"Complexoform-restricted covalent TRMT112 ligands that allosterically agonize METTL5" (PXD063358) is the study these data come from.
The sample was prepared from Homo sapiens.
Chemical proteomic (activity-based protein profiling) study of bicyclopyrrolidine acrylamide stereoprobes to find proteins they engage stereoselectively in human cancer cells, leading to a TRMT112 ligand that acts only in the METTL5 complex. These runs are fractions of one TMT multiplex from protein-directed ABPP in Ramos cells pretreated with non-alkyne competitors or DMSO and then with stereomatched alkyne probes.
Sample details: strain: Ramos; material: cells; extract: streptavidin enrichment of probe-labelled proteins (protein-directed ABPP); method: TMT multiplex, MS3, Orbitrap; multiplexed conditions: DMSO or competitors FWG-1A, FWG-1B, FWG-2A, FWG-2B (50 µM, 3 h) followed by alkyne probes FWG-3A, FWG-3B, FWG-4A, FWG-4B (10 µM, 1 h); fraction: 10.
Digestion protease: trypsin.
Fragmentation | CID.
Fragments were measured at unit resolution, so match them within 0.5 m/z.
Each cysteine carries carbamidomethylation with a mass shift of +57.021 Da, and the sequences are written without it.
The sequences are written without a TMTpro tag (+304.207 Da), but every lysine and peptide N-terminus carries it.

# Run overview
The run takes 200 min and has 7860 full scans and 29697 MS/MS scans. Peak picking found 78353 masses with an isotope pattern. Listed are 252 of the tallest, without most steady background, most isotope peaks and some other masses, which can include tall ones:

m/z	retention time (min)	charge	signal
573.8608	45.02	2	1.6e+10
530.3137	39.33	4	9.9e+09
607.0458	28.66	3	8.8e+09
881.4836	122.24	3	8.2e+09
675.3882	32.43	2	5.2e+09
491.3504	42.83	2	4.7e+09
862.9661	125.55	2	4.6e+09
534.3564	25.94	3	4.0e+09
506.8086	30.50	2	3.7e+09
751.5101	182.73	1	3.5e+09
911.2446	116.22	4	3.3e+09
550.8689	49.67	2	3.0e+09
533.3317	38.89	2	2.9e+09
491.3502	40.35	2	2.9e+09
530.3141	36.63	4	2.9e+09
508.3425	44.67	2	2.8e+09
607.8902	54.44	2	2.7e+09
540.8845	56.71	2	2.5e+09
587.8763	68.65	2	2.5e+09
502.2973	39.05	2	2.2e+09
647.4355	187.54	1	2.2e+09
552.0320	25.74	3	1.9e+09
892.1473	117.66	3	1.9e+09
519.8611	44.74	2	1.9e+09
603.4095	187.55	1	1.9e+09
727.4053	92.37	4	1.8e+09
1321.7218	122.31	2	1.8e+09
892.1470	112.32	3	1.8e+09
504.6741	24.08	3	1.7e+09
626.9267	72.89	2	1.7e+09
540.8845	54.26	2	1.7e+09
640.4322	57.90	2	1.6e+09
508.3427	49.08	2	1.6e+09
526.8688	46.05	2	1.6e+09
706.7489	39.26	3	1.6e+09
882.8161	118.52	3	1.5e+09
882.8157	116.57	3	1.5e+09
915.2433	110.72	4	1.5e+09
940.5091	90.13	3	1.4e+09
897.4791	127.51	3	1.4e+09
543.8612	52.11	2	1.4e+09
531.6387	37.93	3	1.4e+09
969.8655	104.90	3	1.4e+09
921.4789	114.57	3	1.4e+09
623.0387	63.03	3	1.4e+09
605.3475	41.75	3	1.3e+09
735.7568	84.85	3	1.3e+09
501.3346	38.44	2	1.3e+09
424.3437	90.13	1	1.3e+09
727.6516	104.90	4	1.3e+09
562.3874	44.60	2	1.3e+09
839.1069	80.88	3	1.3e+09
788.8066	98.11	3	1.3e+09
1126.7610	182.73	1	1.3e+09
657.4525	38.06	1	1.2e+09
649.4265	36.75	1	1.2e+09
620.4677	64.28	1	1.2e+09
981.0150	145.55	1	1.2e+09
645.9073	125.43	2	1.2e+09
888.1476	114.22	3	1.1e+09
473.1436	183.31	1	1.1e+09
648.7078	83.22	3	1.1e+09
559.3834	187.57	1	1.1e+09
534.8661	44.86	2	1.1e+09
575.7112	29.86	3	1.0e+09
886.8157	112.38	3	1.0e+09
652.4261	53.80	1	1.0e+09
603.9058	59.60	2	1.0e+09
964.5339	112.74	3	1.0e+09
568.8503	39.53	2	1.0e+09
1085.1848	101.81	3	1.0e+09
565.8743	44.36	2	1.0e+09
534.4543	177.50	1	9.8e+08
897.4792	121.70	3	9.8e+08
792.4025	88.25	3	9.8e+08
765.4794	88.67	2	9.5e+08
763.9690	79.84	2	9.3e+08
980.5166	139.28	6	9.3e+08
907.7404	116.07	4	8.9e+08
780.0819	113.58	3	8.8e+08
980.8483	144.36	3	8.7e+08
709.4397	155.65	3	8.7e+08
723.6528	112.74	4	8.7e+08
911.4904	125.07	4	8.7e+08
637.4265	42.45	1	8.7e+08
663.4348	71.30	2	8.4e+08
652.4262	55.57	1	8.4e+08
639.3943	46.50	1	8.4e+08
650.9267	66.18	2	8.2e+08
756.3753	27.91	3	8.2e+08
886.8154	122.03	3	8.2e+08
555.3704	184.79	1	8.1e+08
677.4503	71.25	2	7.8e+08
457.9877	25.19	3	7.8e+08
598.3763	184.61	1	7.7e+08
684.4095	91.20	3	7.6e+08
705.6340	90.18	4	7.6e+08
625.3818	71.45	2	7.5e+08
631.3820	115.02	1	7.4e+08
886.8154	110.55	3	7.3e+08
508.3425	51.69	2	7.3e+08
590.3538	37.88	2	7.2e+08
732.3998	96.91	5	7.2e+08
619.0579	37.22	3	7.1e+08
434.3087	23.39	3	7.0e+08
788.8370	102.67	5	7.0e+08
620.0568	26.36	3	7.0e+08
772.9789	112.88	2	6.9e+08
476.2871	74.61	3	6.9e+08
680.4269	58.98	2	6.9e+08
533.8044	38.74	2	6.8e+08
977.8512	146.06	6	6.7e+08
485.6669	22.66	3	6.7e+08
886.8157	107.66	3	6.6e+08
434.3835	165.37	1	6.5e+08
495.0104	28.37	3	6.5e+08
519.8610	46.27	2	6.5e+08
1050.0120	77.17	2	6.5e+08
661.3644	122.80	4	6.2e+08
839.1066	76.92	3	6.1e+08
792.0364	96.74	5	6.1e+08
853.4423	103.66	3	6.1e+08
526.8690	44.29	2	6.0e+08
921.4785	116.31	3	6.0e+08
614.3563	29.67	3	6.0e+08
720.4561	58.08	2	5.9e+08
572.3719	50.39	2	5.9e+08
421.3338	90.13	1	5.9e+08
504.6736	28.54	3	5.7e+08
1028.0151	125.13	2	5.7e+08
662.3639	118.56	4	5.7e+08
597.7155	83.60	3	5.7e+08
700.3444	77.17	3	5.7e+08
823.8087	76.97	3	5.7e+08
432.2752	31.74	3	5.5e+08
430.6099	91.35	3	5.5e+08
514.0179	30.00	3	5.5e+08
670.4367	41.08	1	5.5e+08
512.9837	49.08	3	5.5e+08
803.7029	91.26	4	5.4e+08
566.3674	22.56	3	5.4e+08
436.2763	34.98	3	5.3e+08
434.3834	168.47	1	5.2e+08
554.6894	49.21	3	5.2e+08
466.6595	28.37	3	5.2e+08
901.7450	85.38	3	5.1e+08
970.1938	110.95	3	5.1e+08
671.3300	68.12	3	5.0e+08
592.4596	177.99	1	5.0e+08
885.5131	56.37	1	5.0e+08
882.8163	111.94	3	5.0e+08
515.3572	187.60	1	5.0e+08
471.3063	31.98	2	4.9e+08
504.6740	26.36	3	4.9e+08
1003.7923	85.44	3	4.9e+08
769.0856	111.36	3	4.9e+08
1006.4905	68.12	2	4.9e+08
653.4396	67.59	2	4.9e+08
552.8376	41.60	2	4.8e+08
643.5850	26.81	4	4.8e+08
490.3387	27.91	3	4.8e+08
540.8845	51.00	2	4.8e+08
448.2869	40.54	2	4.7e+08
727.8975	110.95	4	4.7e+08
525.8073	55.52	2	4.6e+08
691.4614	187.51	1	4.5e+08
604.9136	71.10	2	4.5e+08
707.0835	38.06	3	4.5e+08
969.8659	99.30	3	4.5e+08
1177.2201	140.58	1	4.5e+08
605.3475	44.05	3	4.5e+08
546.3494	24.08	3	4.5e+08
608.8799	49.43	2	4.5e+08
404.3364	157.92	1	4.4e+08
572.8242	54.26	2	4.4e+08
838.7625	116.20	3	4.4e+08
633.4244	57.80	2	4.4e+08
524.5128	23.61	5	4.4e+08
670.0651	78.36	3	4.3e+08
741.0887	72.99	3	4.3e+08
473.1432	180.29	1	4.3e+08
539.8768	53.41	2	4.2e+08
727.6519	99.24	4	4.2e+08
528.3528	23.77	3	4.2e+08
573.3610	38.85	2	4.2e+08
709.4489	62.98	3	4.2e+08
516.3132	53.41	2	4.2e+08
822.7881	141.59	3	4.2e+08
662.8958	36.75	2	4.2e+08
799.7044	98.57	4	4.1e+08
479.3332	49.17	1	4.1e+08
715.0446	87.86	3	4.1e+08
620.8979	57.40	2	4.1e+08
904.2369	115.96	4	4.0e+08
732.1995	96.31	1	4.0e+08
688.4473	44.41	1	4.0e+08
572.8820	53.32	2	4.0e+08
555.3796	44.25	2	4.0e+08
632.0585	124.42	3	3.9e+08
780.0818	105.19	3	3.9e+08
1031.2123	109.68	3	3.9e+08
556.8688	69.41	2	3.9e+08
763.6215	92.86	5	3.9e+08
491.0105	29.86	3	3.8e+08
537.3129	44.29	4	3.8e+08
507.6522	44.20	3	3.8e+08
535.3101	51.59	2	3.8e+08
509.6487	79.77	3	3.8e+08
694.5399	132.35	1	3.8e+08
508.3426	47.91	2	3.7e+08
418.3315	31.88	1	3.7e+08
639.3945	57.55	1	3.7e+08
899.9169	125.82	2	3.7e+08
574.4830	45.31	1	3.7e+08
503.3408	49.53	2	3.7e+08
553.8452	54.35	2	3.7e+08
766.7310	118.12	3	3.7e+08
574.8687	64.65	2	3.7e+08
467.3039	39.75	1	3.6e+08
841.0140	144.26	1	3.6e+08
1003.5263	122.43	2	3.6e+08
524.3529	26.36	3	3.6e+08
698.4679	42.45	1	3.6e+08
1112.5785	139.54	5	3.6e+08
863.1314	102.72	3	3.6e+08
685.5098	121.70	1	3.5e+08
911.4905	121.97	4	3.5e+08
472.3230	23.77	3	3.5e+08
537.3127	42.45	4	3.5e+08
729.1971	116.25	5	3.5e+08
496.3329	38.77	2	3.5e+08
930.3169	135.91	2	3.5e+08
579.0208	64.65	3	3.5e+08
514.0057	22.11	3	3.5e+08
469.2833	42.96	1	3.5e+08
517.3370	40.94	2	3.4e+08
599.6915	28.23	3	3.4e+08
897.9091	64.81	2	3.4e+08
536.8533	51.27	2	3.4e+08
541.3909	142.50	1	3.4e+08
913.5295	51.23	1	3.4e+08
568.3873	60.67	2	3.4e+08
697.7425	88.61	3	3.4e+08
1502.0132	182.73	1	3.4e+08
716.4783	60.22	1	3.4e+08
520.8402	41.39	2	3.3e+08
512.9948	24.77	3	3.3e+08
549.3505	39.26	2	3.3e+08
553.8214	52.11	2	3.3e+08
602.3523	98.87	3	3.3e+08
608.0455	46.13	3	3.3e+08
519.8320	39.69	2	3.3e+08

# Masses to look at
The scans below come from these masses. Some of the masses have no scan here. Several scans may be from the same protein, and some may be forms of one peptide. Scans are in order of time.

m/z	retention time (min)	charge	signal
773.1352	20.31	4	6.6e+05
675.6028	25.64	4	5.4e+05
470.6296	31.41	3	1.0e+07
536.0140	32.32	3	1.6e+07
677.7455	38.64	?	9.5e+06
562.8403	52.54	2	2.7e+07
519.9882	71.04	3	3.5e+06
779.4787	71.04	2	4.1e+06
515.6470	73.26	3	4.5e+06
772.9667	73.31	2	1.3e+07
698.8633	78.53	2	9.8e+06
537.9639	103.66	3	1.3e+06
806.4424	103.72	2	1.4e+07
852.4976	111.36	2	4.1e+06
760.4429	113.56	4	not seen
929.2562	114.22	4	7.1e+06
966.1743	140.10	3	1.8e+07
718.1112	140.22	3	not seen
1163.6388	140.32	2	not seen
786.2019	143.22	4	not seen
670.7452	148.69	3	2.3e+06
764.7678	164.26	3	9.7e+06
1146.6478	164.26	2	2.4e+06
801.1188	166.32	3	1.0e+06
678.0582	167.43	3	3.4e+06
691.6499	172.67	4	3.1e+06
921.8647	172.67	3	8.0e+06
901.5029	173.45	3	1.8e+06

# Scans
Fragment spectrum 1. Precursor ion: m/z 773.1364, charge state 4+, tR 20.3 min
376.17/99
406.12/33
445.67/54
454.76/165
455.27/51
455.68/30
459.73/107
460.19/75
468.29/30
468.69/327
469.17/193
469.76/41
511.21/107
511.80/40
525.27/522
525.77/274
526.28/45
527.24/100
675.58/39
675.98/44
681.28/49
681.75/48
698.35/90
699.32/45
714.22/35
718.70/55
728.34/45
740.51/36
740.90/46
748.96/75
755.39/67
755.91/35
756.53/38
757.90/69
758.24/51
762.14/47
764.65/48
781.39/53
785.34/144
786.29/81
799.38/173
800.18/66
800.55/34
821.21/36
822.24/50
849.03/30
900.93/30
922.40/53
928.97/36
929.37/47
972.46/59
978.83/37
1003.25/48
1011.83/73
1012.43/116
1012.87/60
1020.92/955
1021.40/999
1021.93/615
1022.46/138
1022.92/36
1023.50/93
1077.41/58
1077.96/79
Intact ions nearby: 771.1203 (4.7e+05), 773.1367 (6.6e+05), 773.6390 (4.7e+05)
Matched peaks:
y5+: 527.24
y8+ +GGS: 728.34
y9+ +G: 785.34
y10+ +H: 922.40
y22++: 928.97
y24++ +PS: 1021.40
b1+ +A: 376.17
b4+ +PPQ: 698.35
b5+ +T: 799.38
b6++ +H: 468.69
b7++ +L: 525.27
b2-H2O+: 455.27
b5-H2O+: 781.39
y24-NH3++ or y24-H2O++: 1012.43
b4+ M+1: 699.32
y9+ M+1: 786.29
Top candidate: APPQTHLPSGASSGTGSASATHGGGSPPGTR (confident, 99%)
Source protein: Large proline-rich protein BAG6 (BAG6, P46379)

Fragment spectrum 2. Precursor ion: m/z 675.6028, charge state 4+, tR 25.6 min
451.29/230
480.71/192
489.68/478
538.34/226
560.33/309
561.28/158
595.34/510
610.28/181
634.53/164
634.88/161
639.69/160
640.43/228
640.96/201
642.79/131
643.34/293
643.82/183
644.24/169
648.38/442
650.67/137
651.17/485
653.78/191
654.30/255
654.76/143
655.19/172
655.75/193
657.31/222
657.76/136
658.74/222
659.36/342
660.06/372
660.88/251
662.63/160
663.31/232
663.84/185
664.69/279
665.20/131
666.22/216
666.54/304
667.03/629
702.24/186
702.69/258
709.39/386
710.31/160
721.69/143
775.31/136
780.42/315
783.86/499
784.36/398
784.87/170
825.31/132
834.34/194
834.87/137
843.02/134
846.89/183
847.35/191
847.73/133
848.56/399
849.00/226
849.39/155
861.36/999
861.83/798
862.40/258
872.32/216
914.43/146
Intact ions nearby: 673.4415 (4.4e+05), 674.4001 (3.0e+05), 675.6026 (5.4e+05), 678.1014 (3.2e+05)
Matched peaks:
y1+ +K: 451.29
y2+ +S: 538.34
y3+ +G: 595.34
y5+ +GQ: 780.42
y12++: 783.86
y14++ +CT: 914.43
b3+ +SMS: 610.28
b4+ +V: 709.39
b5+ +Y: 872.32
b9++: 666.54
b12++ +RPH: 861.36
b4+ M+1: 710.31
Top candidate: SMSVYCTPTRPHPTGQGSK (confident, 99%)
Source protein: Sarcoplasmic/endoplasmic reticulum calcium ATPase 3 (ATP2A3, Q93084)

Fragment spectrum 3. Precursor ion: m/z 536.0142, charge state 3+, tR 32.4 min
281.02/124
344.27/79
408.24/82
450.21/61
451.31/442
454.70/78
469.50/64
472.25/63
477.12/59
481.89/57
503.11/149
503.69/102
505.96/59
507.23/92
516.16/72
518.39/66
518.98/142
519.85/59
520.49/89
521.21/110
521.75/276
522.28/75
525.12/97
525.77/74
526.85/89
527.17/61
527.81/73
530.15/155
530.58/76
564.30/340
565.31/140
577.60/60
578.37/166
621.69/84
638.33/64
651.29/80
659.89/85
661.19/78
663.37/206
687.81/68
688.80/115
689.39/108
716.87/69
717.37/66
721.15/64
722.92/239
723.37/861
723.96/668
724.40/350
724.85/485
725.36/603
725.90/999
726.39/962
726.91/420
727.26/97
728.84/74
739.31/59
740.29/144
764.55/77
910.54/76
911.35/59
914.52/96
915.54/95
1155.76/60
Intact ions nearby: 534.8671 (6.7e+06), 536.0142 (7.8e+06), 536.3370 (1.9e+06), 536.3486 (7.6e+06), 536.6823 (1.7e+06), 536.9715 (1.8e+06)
Matched peaks:
y1+ +K: 451.31
y2+ +L: 564.30
y3+ +V: 663.37
y4+ +T: 764.55
y7++ +GQV: 525.12
b6++: 472.25
b7++ +V: 521.75
b8+ +L: 1155.76
b8++: 578.37
b4-H2O+: 725.36
y2+ M+1: 565.31
Top candidate: RPGQVTVLK (fairly confident, 95%)
Source protein: TRAF3-interacting JNK-activating modulator (TRAF3IP3, Q9Y228)

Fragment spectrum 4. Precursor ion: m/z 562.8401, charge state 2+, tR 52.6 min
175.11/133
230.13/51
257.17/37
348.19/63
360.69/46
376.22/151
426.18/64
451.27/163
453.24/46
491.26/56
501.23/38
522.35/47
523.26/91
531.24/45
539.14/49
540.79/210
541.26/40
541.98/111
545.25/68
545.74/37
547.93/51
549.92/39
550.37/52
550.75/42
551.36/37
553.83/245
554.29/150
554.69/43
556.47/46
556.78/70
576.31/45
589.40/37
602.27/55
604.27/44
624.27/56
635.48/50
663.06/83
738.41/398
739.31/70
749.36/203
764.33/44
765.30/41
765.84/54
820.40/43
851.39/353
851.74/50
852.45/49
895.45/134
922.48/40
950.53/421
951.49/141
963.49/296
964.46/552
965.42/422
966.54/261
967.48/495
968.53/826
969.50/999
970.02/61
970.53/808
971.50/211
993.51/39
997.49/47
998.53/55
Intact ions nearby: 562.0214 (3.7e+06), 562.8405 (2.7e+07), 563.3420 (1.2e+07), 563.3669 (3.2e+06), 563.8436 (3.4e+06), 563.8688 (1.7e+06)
Matched peaks:
y1+ +R: 175.11
y4+ +NLV: 501.23
y5+ +T: 602.27
y6+ +F: 749.36
b1+ +A: 376.22
b2+ +F: 523.26
b3+ +T: 624.27
b4+ +N: 738.41
b5+ +L: 851.39
b6+ +V: 950.53
y2-NH3+: 257.17
a1+: 348.19
p-H2O++: 553.83
b4+ M+1: 739.31
b6+ M+1: 951.49
Top candidate: AFTNLVR (confident, 99%)
Source protein: Vezatin (VEZT, Q9HBM0)

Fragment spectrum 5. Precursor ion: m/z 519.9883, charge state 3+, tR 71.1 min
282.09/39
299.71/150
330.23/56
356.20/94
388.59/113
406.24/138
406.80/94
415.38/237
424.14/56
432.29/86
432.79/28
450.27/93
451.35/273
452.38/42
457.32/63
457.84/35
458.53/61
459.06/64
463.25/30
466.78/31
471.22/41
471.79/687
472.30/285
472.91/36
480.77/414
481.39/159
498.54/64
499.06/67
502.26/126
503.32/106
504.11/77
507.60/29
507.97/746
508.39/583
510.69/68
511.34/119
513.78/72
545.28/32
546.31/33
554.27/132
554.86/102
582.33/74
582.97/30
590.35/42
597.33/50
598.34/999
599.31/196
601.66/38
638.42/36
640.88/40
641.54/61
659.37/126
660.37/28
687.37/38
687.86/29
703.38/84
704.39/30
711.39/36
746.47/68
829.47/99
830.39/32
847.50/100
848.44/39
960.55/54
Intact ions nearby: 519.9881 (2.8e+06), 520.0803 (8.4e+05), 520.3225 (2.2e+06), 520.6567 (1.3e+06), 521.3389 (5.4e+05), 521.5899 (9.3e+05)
Matched peaks:
y1+ +K: 451.35
y2+ +M[Oxidation]: 598.34
y2++: 299.71
y3+ +I: 711.39
y3++: 356.20
y4++ +T: 406.80
y5++ +S: 450.27
b2+ +QL: 546.31
b3+ +L: 659.37
b4+ +S: 746.47
b5+ +T: 847.50
b6+ +I: 960.55
b6++: 480.77
b5-H2O+: 829.47
b5-H2O++: 415.38
b6-H2O++: 471.79
b7++ or y7-H2O++: 554.27
y1+ M+1: 452.38
y2+ M+1: 599.31
b3+ M+1: 660.37
b5-H2O+ M+1: 830.39
b5+ M+1: 848.44
Top candidate: QLLSTIM[Oxidation]K (confident, 99%)
Source protein: Nucleolar protein 11 (NOL11, Q9H8H0)

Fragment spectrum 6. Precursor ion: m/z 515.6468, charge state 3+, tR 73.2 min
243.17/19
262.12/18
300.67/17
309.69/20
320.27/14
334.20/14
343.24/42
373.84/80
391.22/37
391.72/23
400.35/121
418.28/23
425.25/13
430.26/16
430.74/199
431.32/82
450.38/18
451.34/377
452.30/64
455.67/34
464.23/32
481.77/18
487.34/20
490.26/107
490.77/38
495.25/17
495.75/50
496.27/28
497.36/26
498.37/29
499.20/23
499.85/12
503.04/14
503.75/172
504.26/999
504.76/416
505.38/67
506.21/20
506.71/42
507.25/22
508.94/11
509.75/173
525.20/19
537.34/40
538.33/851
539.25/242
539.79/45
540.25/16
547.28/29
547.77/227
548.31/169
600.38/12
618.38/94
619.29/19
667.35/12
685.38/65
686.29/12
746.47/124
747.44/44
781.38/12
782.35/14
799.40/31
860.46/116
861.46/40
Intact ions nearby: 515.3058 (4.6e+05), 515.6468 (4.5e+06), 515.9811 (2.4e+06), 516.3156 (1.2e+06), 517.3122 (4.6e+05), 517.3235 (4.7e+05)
Matched peaks:
y1+ +K: 451.34
y2+ +S: 538.33
y3+ +F: 685.38
y3++: 343.24
y4+ +N: 799.40
y4++: 400.35
y5++ +Q: 464.23
b1+ +L: 418.28
b3+ +SI: 618.38
b4+ +Q: 746.47
b4++: 373.84
b5+ +N: 860.46
b5++: 430.74
b6++ +F: 504.26
b7++ +S: 547.77
y4-H2O++: 391.22
p-H2O+++: 509.75
y1+ M+1: 452.30
y2+ M+1: 539.25
b3+ M+1: 619.29
y3+ M+1: 686.29
b4+ M+1: 747.44
b5+ M+1: 861.46
Top candidate: LSIQNFSK (confident, 99%)
Source protein: Retinoblastoma-associated protein (RB1, P06400)

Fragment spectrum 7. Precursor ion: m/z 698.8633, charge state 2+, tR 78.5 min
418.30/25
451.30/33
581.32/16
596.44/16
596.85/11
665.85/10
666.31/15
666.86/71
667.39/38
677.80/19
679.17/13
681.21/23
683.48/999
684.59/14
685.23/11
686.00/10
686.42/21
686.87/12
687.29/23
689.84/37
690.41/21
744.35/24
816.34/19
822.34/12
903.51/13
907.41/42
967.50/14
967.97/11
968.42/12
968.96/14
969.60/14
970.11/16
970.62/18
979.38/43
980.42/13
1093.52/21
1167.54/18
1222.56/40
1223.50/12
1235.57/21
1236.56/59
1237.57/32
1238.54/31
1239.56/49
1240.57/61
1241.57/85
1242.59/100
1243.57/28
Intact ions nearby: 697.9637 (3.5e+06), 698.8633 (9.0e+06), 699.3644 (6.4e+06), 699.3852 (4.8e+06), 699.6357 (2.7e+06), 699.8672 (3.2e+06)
Matched peaks:
y6+: 979.38
b1+ +L: 418.30
b3+ +YY: 744.35
b4+ +Y: 907.41
b5+ +W: 1093.52
b6+ +E: 1222.56
p-H2O++: 689.84
y6+ M+1: 980.42
b6+ M+1: 1223.50
Top candidate: LYYYWER (fairly confident, 90%)
Source protein: DNA dC->dU-editing enzyme APOBEC-3B (APOBEC3B, Q9UH17) (or a close relative)

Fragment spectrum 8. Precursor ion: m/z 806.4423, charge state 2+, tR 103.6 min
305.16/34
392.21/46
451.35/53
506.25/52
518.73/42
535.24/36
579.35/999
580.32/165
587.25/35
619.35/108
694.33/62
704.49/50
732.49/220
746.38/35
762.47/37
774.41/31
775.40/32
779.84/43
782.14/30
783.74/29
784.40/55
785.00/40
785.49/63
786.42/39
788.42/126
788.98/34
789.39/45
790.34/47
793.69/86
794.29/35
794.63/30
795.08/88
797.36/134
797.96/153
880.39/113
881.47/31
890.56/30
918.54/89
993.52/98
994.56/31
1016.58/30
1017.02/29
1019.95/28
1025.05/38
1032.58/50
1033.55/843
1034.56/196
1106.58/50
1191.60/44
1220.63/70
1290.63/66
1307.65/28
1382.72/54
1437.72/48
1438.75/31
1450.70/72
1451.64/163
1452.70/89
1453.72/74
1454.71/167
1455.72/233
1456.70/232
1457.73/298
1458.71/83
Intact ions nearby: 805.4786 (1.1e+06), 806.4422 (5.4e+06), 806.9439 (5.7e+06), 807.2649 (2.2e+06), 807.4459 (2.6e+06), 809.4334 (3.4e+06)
Matched peaks:
y5+: 579.35
y6+ +D: 694.33
y7+ +W: 880.39
y8+ +L: 993.52
y10+ +NL: 1220.63
b1+ +S: 392.21
b2+ +N: 506.25
b3+ +L: 619.35
b4+ +L: 732.49
b5+ +W: 918.54
b6+ +D: 1033.55
b8+ +TG: 1191.60
b9+ +V: 1290.63
b10+ +F: 1437.72
y2-NH3+: 305.16
b6-NH3+: 1016.58
a4+: 704.49
a5+: 890.56
p-H2O++: 797.36
y5+ M+1: 580.32
y7+ M+1: 881.47
y8+ M+1: 994.56
b6+ M+1: 1034.56
b10+ M+1: 1438.75
Top candidate: SNLLWDTGVFR (confident, 99%)
Source protein: DNA dC->dU-editing enzyme APOBEC-3B (APOBEC3B, Q9UH17) (or a close relative)

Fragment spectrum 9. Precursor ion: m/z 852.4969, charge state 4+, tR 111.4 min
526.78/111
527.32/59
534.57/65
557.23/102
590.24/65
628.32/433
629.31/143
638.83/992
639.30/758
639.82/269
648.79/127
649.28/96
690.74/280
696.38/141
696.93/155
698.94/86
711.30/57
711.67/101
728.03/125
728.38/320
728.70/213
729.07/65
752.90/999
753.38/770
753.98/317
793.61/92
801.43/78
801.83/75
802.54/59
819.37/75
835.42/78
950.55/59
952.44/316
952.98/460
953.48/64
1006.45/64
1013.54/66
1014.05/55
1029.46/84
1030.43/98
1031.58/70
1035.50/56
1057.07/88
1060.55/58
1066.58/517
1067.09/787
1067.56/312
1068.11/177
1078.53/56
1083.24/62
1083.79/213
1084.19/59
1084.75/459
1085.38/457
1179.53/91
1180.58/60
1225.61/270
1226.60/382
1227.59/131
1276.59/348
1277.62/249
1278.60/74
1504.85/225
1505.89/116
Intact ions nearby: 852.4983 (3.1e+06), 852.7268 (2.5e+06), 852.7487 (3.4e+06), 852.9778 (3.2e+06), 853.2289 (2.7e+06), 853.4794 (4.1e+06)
Matched peaks: nothing assigned
Top candidate: unassigned

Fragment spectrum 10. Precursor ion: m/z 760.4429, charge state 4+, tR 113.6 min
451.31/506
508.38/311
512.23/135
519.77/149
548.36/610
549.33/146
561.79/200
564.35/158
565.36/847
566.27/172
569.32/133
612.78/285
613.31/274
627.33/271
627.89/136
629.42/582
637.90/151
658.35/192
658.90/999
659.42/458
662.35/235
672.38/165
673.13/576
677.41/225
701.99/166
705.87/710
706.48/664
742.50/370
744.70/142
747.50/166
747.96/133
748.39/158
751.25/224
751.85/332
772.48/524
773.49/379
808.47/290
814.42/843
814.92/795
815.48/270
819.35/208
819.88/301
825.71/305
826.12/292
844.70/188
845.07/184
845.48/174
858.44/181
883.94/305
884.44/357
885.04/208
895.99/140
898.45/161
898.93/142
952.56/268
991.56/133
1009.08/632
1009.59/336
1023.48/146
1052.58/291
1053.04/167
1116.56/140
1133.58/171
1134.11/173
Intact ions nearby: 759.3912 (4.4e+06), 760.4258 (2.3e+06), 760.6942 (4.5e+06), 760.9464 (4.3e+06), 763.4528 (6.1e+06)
Matched peaks:
y1+ +K: 451.31
y2+ +P: 548.36
y4+ +PQ: 773.49
y6++ +HQ: 519.77
y7++ +V: 569.32
y9++ +VS: 662.35
y10++ +S: 705.87
y12++ +NI: 819.88
y13++ +E: 884.44
y18++: 1134.11
b3+ +LLQ: 659.42
b4+ +L: 772.48
b12++: 814.42
b13++ +S: 858.44
y2+ M+1: 549.33
Top candidate: LLQLPSTTIENISVSVHQPQPK with an M+1 precursor (fairly confident, 95%)
Source protein: Ubiquitin-associated protein 2 (UBAP2, Q5T6F2)

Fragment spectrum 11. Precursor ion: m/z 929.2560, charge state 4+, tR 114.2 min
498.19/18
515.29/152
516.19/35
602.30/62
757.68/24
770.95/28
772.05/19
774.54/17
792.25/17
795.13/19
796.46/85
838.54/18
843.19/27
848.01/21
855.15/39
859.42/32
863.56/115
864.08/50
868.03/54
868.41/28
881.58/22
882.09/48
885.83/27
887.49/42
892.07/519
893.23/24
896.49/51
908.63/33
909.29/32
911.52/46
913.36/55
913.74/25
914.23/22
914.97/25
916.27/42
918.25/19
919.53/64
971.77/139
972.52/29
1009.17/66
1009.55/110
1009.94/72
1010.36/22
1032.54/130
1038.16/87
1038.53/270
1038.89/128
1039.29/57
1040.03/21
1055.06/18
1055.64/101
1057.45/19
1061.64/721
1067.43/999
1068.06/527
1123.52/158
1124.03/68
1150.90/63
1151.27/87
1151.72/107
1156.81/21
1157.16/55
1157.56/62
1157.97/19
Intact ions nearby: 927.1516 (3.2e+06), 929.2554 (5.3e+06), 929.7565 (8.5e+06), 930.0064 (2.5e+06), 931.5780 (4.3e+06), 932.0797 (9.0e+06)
Matched peaks: nothing assigned
Top candidate: no peptide assigned

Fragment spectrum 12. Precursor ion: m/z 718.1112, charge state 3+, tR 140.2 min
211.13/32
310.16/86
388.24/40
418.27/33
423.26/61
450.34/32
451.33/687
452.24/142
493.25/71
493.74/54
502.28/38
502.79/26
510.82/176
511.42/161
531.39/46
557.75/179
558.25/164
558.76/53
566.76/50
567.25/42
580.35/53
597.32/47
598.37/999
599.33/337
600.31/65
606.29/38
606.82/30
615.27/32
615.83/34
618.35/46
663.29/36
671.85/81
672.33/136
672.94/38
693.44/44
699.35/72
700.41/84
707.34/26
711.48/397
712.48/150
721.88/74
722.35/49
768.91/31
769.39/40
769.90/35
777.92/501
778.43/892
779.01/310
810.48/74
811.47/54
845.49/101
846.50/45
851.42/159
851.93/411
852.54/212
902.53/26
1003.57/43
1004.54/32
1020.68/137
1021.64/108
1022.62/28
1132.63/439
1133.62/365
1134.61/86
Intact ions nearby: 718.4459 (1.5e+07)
Matched peaks:
y1+ +K: 451.33
y2+ +F: 598.37
y3+ +L: 711.48
y4+ +V: 810.48
y6+ +PL: 1020.68
y6++: 510.82
b1+ +I: 418.27
b2+ +L: 531.39
b3+ +S: 618.35
b5+ +VQ: 845.49
b6+ +G: 902.53
b7+ +T: 1003.57
b7++: 502.28
b8+ +E: 1132.63
b10++ +PL: 672.33
b12++ +VL: 778.43
b13++ +F: 851.93
y2-H2O+: 580.35
y3-H2O+: 693.44
b4-NH3+: 700.41
b7-H2O++: 493.25
b8-H2O++: 557.75
y1+ M+1: 452.24
y2+ M+1: 599.33
y3+ M+1: 712.48
b5+ M+1: 846.50
b7+ M+1: 1004.54
y6+ M+1: 1021.64
b8+ M+1: 1133.62
Top candidate: ILSVQGTEPLVLFK (confident, 99%)
Source protein: Nucleolar protein 11 (NOL11, Q9H8H0)

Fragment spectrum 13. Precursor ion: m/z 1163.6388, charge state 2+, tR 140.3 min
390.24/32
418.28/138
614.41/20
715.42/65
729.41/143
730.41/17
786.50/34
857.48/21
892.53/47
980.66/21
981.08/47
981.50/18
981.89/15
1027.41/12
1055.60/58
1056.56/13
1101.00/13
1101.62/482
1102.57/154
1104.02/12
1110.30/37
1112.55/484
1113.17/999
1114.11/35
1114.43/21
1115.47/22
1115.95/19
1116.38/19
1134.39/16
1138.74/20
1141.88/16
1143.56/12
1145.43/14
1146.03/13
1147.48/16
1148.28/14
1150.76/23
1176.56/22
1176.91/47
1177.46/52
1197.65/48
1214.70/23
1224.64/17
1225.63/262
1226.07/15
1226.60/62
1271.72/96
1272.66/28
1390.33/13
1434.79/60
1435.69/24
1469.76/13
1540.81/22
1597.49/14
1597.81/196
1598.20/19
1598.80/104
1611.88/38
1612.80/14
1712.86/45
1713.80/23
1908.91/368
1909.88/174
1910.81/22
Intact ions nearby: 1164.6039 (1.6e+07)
Matched peaks:
y7+: 715.42
y8+ +A: 786.50
y9+ +A: 857.48
y11+ +PF: 1101.62
y12+ +I: 1214.70
y13+ +G: 1271.72
y14+ +Y: 1434.79
y15+ +Y: 1597.81
y16+ +D: 1712.86
y18+ +PV: 1908.91
b1+ +L: 418.28
b3+ +PV: 614.41
b4+ +D: 729.41
b5+ +Y: 892.53
b6+ +Y: 1055.60
b7+ +G: 1112.55
b8+ +I: 1225.63
b10+ +PF: 1469.76
b11+ +A: 1540.81
b12+ +A: 1611.88
a1+: 390.24
b4+ M+1: 730.41
b6+ M+1: 1056.56
y11+ M+1: 1102.57
y13+ M+1: 1272.66
y14+ M+1: 1435.69
b12+ M+1: 1612.80
y16+ M+1: 1713.80
y18+ M+1: 1909.88
Top candidate: LPVDYYGIPFAAPTALASR (confident, 99%)
Source protein: Ubiquitin-associated protein 2 (UBAP2, Q5T6F2)

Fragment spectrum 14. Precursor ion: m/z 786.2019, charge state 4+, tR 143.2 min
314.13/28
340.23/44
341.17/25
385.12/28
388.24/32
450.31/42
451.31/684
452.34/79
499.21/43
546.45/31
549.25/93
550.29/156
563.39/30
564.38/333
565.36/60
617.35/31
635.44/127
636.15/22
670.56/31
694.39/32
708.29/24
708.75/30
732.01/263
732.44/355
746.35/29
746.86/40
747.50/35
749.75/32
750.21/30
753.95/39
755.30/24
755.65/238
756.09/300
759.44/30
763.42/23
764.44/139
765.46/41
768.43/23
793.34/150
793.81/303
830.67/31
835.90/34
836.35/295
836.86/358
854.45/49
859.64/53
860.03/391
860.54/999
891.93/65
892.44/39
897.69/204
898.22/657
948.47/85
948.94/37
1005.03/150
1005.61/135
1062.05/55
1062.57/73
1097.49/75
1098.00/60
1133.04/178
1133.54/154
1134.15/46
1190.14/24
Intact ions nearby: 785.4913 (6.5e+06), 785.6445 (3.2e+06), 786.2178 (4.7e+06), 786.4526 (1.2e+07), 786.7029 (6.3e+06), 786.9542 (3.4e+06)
Matched peaks:
y1+ +K: 451.31
y2+ +L: 564.38
y3+ +A: 635.44
y4+ +E: 764.44
y18+++: 732.44
b15++: 891.93
b17++ +LL: 1005.03
b18++ +N: 1062.05
b20++ +AA: 1133.04
y4-H2O+: 746.35
y1+ M+1: 452.34
y2+ M+1: 565.36
y4+ M+1: 765.46
Top candidate: LVAVGGFSPNVNHGELLNAAIEALK (fairly confident, 90%)
Source protein: CDKN2A-interacting protein (CDKN2AIP, Q9NXV6)

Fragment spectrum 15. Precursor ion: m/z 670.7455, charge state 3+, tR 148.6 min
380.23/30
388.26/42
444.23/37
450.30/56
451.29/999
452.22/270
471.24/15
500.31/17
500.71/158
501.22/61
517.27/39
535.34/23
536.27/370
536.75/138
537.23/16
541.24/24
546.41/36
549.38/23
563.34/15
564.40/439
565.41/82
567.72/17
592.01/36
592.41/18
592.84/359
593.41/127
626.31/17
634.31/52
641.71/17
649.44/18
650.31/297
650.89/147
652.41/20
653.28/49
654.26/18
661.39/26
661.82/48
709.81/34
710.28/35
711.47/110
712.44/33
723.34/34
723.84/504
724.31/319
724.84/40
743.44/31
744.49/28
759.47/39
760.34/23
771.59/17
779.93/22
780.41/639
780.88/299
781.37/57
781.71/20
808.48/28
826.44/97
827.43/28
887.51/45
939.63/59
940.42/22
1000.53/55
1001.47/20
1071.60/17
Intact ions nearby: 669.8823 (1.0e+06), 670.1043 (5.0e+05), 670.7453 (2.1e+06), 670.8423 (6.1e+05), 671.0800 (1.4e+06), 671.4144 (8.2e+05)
Matched peaks:
y1+ +K: 451.29
y2+ +L: 564.40
y3+ +F: 711.47
y4+ +D: 826.44
y5+ +L: 939.63
b4+: 759.47
b5+ +Q: 887.51
b6+ +I: 1000.53
b6++: 500.71
b7+ +A: 1071.60
b7++: 536.27
b8++ +L: 592.84
b9++ +D: 650.31
b10++ +F: 723.84
b11++ +L: 780.41
y4-H2O+: 808.48
y1+ M+1: 452.22
y2+ M+1: 565.41
y3+ M+1: 712.44
b4+ M+1: 760.34
y4+ M+1: 827.43
b6+ M+1: 1001.47
Top candidate: LQNVQIALDFLK (confident, 99%)
Source protein: Microtubule-actin cross-linking factor 1, isoforms 1/2/3/4/5 (MACF1, Q9UPN3)

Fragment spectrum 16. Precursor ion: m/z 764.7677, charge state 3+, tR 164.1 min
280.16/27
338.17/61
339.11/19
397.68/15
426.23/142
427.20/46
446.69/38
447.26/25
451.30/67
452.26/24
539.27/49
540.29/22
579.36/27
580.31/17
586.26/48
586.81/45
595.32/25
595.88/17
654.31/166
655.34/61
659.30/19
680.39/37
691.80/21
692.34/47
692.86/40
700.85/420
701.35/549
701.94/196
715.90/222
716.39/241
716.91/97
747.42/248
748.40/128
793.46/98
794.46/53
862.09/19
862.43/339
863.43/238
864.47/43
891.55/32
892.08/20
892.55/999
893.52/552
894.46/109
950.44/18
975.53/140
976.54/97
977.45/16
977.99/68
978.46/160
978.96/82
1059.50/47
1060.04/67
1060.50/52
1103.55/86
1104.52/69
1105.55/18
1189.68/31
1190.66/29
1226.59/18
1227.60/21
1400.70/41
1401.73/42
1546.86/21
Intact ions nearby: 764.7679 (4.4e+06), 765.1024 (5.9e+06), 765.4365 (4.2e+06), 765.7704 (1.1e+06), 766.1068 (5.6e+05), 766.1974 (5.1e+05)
Matched peaks:
y2+ +YR: 338.17
y3+ +I: 451.30
y4+ +Q: 579.36
y6+ +PA: 747.42
y7+ +D: 862.43
y8+ +L: 975.53
y9+ +Q: 1103.55
y12+ +PSL: 1400.70
y12++: 701.35
b3+ +FLD: 680.39
b4+ +L: 793.46
b5+ +V: 892.55
b8+ +PSL: 1189.68
b8++: 595.32
b10++ +QL: 716.39
b15++: 978.46
b16++ +Y: 1059.50
b8-H2O++: 586.26
y6+ M+1: 748.40
b4+ M+1: 794.46
y7+ M+1: 863.43
b5+ M+1: 893.52
y8+ M+1: 976.54
y9+ M+1: 1104.52
b8+ M+1: 1190.66
y12+ M+1: 1401.73
Top candidate: FLDLVPSLQLDPAQIYR (confident, 99%)
Source protein: DNA dC->dU-editing enzyme APOBEC-3B (APOBEC3B, Q9UH17) (or a close relative)

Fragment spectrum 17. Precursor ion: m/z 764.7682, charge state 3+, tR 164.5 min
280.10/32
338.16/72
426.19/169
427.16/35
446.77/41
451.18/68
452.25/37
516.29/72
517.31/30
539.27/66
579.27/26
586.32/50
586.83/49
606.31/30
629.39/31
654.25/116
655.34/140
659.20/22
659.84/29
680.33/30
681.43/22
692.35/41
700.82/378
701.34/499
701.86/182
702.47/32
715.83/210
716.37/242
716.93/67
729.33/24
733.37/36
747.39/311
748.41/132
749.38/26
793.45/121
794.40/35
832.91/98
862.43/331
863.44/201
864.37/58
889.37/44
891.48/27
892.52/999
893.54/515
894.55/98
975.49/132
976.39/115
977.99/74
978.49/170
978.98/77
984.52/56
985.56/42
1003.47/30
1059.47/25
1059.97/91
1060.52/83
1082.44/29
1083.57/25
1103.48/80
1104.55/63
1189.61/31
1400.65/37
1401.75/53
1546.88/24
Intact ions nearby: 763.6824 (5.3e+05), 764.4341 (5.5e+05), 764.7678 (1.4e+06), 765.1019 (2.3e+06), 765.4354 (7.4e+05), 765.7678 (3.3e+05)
The same precursor as scan 16 and at about the same time. Recurring here: that scan's y3+, y4+, y6+, y7+, y8+, y9+, y12+ and y12++.
Matched peaks:
y2+ +YR: 338.16
y3+ +I: 451.18
y4+ +Q: 579.27
y6+ +PA: 747.39
y7+ +D: 862.43
y8+ +L: 975.49
y9+ +Q: 1103.48
y12+ +PSL: 1400.65
y12++: 701.34
b3+ +FLD: 680.33
b4+ +L: 793.45
b5+ +V: 892.52
b8+ +PSL: 1189.61
b10++ +QL: 716.37
b15++: 978.49
b16++ +Y: 1059.97
y6-H2O+: 729.33
b8-H2O++: 586.32
y6+ M+1: 748.41
b4+ M+1: 794.40
y7+ M+1: 863.44
b5+ M+1: 893.54
y9+ M+1: 1104.55
Top candidate: FLDLVPSLQLDPAQIYR (confident, 99%)
Source protein: DNA dC->dU-editing enzyme APOBEC-3B (APOBEC3B, Q9UH17) (or a close relative)

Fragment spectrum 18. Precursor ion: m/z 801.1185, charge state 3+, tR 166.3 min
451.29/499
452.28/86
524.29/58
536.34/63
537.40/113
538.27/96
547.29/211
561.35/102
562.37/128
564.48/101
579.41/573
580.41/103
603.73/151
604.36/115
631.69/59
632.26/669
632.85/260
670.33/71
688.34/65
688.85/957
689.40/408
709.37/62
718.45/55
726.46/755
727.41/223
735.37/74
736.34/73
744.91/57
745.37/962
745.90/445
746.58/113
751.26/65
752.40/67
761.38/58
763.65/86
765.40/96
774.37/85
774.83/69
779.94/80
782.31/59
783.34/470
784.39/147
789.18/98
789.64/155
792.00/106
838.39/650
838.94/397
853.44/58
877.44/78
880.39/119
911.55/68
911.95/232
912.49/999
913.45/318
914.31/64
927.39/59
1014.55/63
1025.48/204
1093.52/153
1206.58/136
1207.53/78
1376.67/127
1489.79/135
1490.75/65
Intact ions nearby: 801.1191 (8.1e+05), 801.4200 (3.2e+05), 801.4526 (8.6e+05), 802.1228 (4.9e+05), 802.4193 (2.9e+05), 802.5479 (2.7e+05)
Matched peaks:
y1+ +K: 451.29
y2+ +Q: 579.41
y3+ +F: 726.46
y4+ +W: 912.49
y5+ +L: 1025.48
y11++: 761.38
b5+: 880.39
b8+ +GGV: 1093.52
b8++: 547.29
b9+ +L: 1206.58
b9++: 603.73
b10++ +G: 632.26
b11+ +L: 1376.67
b11++: 688.85
b12+ +L: 1489.79
b12++: 745.37
b13++ +W: 838.39
b14++ +F: 911.95
y2-H2O+: 561.35
y2-NH3+: 562.37
y3-NH3+: 709.37
y11-H2O++: 752.40
y1+ M+1: 452.28
y2+ M+1: 580.41
y3+ M+1: 727.41
y4+ M+1: 913.45
b9+ M+1: 1207.53
b12+ M+1: 1490.75
Top candidate: EEM[Oxidation]GIGGVLGLLWFQK (confident, 99%)
Source protein: ATP-citrate synthase (ACLY, P53396)

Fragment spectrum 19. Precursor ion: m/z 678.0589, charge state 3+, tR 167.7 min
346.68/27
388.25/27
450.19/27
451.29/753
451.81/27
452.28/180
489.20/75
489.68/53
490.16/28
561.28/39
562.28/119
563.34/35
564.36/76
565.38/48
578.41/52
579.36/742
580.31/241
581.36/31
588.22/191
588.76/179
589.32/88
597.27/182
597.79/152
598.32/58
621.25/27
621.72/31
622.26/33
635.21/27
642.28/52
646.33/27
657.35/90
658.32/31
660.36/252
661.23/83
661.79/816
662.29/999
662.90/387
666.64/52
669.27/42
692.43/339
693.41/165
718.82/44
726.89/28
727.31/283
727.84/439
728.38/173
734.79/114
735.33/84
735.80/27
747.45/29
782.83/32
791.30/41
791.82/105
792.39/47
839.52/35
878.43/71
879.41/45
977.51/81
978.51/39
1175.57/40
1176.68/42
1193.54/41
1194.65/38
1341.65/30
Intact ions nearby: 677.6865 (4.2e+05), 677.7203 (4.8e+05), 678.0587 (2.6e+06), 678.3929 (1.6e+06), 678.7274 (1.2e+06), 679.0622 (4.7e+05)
Matched peaks:
y1+ +K: 451.29
y2+ +Q: 579.36
y3+ +L: 692.43
y4+ +F: 839.52
b3+ +LLD: 646.33
b4+ +T: 747.45
b5+ +M: 878.43
b6+ +V: 977.51
b8+ +DT: 1193.54
b8++: 597.27
b10++ +FL: 727.84
b11++ +Q: 791.82
y2-NH3+: 562.28
b8-H2O+: 1175.57
b8-H2O++: 588.22
b9-H2O++: 661.79
y2-NH3+ M+1: 563.34
y2+ M+1: 580.31
y3+ M+1: 693.41
b5+ M+1: 879.41
b6+ M+1: 978.51
b8+ M+1: 1194.65
Top candidate: LLDTMVDTFLQK (confident, 99%)
Source protein: Polyamine-modulated factor 1 (PMF1, Q6P1K2)

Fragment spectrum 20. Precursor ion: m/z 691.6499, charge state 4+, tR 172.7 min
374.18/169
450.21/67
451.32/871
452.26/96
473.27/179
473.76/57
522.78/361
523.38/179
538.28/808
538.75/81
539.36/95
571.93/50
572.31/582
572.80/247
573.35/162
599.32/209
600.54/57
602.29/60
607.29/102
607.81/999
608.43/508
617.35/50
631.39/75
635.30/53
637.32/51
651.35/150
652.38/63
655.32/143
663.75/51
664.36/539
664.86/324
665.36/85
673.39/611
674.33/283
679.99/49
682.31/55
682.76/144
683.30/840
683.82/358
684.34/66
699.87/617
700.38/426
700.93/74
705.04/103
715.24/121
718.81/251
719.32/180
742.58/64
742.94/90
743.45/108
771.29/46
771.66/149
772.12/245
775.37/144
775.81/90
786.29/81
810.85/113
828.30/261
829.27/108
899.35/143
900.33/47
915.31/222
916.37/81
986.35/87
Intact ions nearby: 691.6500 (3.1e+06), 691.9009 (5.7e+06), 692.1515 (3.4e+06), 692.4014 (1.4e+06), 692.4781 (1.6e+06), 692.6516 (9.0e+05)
Matched peaks:
y1+ +K: 451.32
y2+ +S: 538.28
y3+ +I: 651.35
y10++: 683.30
y11++ +A: 718.81
y12++ +L: 775.81
y13++ +A: 810.85
b10++: 664.36
b11++ +A: 699.87
b16++: 986.35
y1+ M+1: 452.26
y3+ M+1: 652.38
Top candidate: LSVLDLVVALAPCADEAAISK (fairly confident, 90%)
Source protein: RRP12-like protein (RRP12, Q5JTH9)

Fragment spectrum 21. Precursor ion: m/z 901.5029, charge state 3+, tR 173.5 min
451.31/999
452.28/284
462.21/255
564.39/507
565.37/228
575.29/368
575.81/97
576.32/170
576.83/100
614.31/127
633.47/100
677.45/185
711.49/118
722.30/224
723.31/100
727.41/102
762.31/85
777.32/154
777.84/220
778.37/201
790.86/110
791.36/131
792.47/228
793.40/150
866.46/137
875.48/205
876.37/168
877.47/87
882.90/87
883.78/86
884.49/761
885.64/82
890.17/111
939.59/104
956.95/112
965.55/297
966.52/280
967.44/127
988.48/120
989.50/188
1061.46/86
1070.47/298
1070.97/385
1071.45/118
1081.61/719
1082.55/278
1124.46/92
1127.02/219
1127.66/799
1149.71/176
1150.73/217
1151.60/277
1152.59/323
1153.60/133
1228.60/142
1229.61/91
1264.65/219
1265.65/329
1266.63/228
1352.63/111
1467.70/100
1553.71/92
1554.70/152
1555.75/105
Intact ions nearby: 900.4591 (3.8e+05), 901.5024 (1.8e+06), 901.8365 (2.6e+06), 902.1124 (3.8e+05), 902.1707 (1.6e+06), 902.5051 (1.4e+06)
Matched peaks:
y1+ +K: 451.31
y2+ +I: 564.39
y3+ +L: 677.45
y4+ +D: 792.47
y5+ +F: 939.59
y7+ +PL: 1149.71
y7++: 575.29
b6+: 965.55
b7+ +W: 1151.60
b8+ +L: 1264.65
b11+ +SDS: 1553.71
b11++: 777.32
a5+: 866.46
y1+ M+1: 452.28
y4+ M+1: 793.40
Top candidate: IM[Oxidation]ESLAWLSDSPLFDLIK (confident, 99%)
Source protein: Retinoblastoma-associated protein (RB1, P06400)

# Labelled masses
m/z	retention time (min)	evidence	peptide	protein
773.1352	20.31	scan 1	APPQTHLPSGASSGTGSASATHGGGSPPGTR	BAG6
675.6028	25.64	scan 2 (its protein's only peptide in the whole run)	SMSVYCTPTRPHPTGQGSK	ATP2A3 (rests on one peptide)
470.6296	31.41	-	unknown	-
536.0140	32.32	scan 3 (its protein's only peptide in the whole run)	RPGQVTVLK	TRAF3IP3 (rests on one peptide)
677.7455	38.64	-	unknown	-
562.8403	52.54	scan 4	AFTNLVR	VEZT
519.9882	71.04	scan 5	QLLSTIM[Oxidation]K	NOL11
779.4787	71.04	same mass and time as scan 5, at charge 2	QLLSTIM[Oxidation]K	NOL11
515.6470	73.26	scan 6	LSIQNFSK	RB1
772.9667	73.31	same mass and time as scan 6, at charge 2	LSIQNFSK	RB1
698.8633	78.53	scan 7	LYYYWER	APOBEC3B (or a close relative)
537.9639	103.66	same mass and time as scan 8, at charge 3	SNLLWDTGVFR	APOBEC3B (or a close relative)
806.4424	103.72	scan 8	SNLLWDTGVFR	APOBEC3B (or a close relative)
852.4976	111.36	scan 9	unknown	-
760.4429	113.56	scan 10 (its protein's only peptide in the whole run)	LLQLPSTTIENISVSVHQPQPK with an M+1 precursor	UBAP2 (rests on one peptide)
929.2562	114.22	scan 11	unknown	-
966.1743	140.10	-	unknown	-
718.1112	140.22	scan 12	ILSVQGTEPLVLFK	NOL11
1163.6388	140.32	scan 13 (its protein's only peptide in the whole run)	LPVDYYGIPFAAPTALASR	UBAP2 (rests on one peptide)
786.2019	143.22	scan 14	LVAVGGFSPNVNHGELLNAAIEALK	CDKN2AIP
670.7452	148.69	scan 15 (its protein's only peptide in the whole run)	LQNVQIALDFLK	MACF1 (rests on one peptide)
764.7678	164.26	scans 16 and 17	FLDLVPSLQLDPAQIYR	APOBEC3B (or a close relative)
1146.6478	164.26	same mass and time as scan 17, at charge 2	FLDLVPSLQLDPAQIYR	APOBEC3B (or a close relative)
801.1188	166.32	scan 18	EEM[Oxidation]GIGGVLGLLWFQK	ACLY
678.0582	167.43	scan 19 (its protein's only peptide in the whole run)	LLDTMVDTFLQK	PMF1 (rests on one peptide)
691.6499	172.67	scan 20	LSVLDLVVALAPCADEAAISK	RRP12
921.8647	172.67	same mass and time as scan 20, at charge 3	LSVLDLVVALAPCADEAAISK	RRP12
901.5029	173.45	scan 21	IM[Oxidation]ESLAWLSDSPLFDLIK	RB1

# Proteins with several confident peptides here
- Scans 5 and 12: 2 peptides of Nucleolar protein 11 (NOL11, Q9H8H0). These scans cover residues 112-125 and 400-407 of its 719 residues.
- Scans 6 and 21: 2 peptides of Retinoblastoma-associated protein (RB1, P06400). These scans cover residues 468-475 and 557-574 of its 928 residues.
- Scans 7, 8, 16 and 17: 3 peptides of DNA dC->dU-editing enzyme APOBEC-3B (APOBEC3B, Q9UH17). These scans cover residues 46-56, 123-129 and 258-274 of its 382 residues. Each could also come from a close relative.
- Scans 10 and 13: 2 peptides of Ubiquitin-associated protein 2 (UBAP2, Q5T6F2). These scans cover residues 480-501 and 835-853 of its 1119 residues.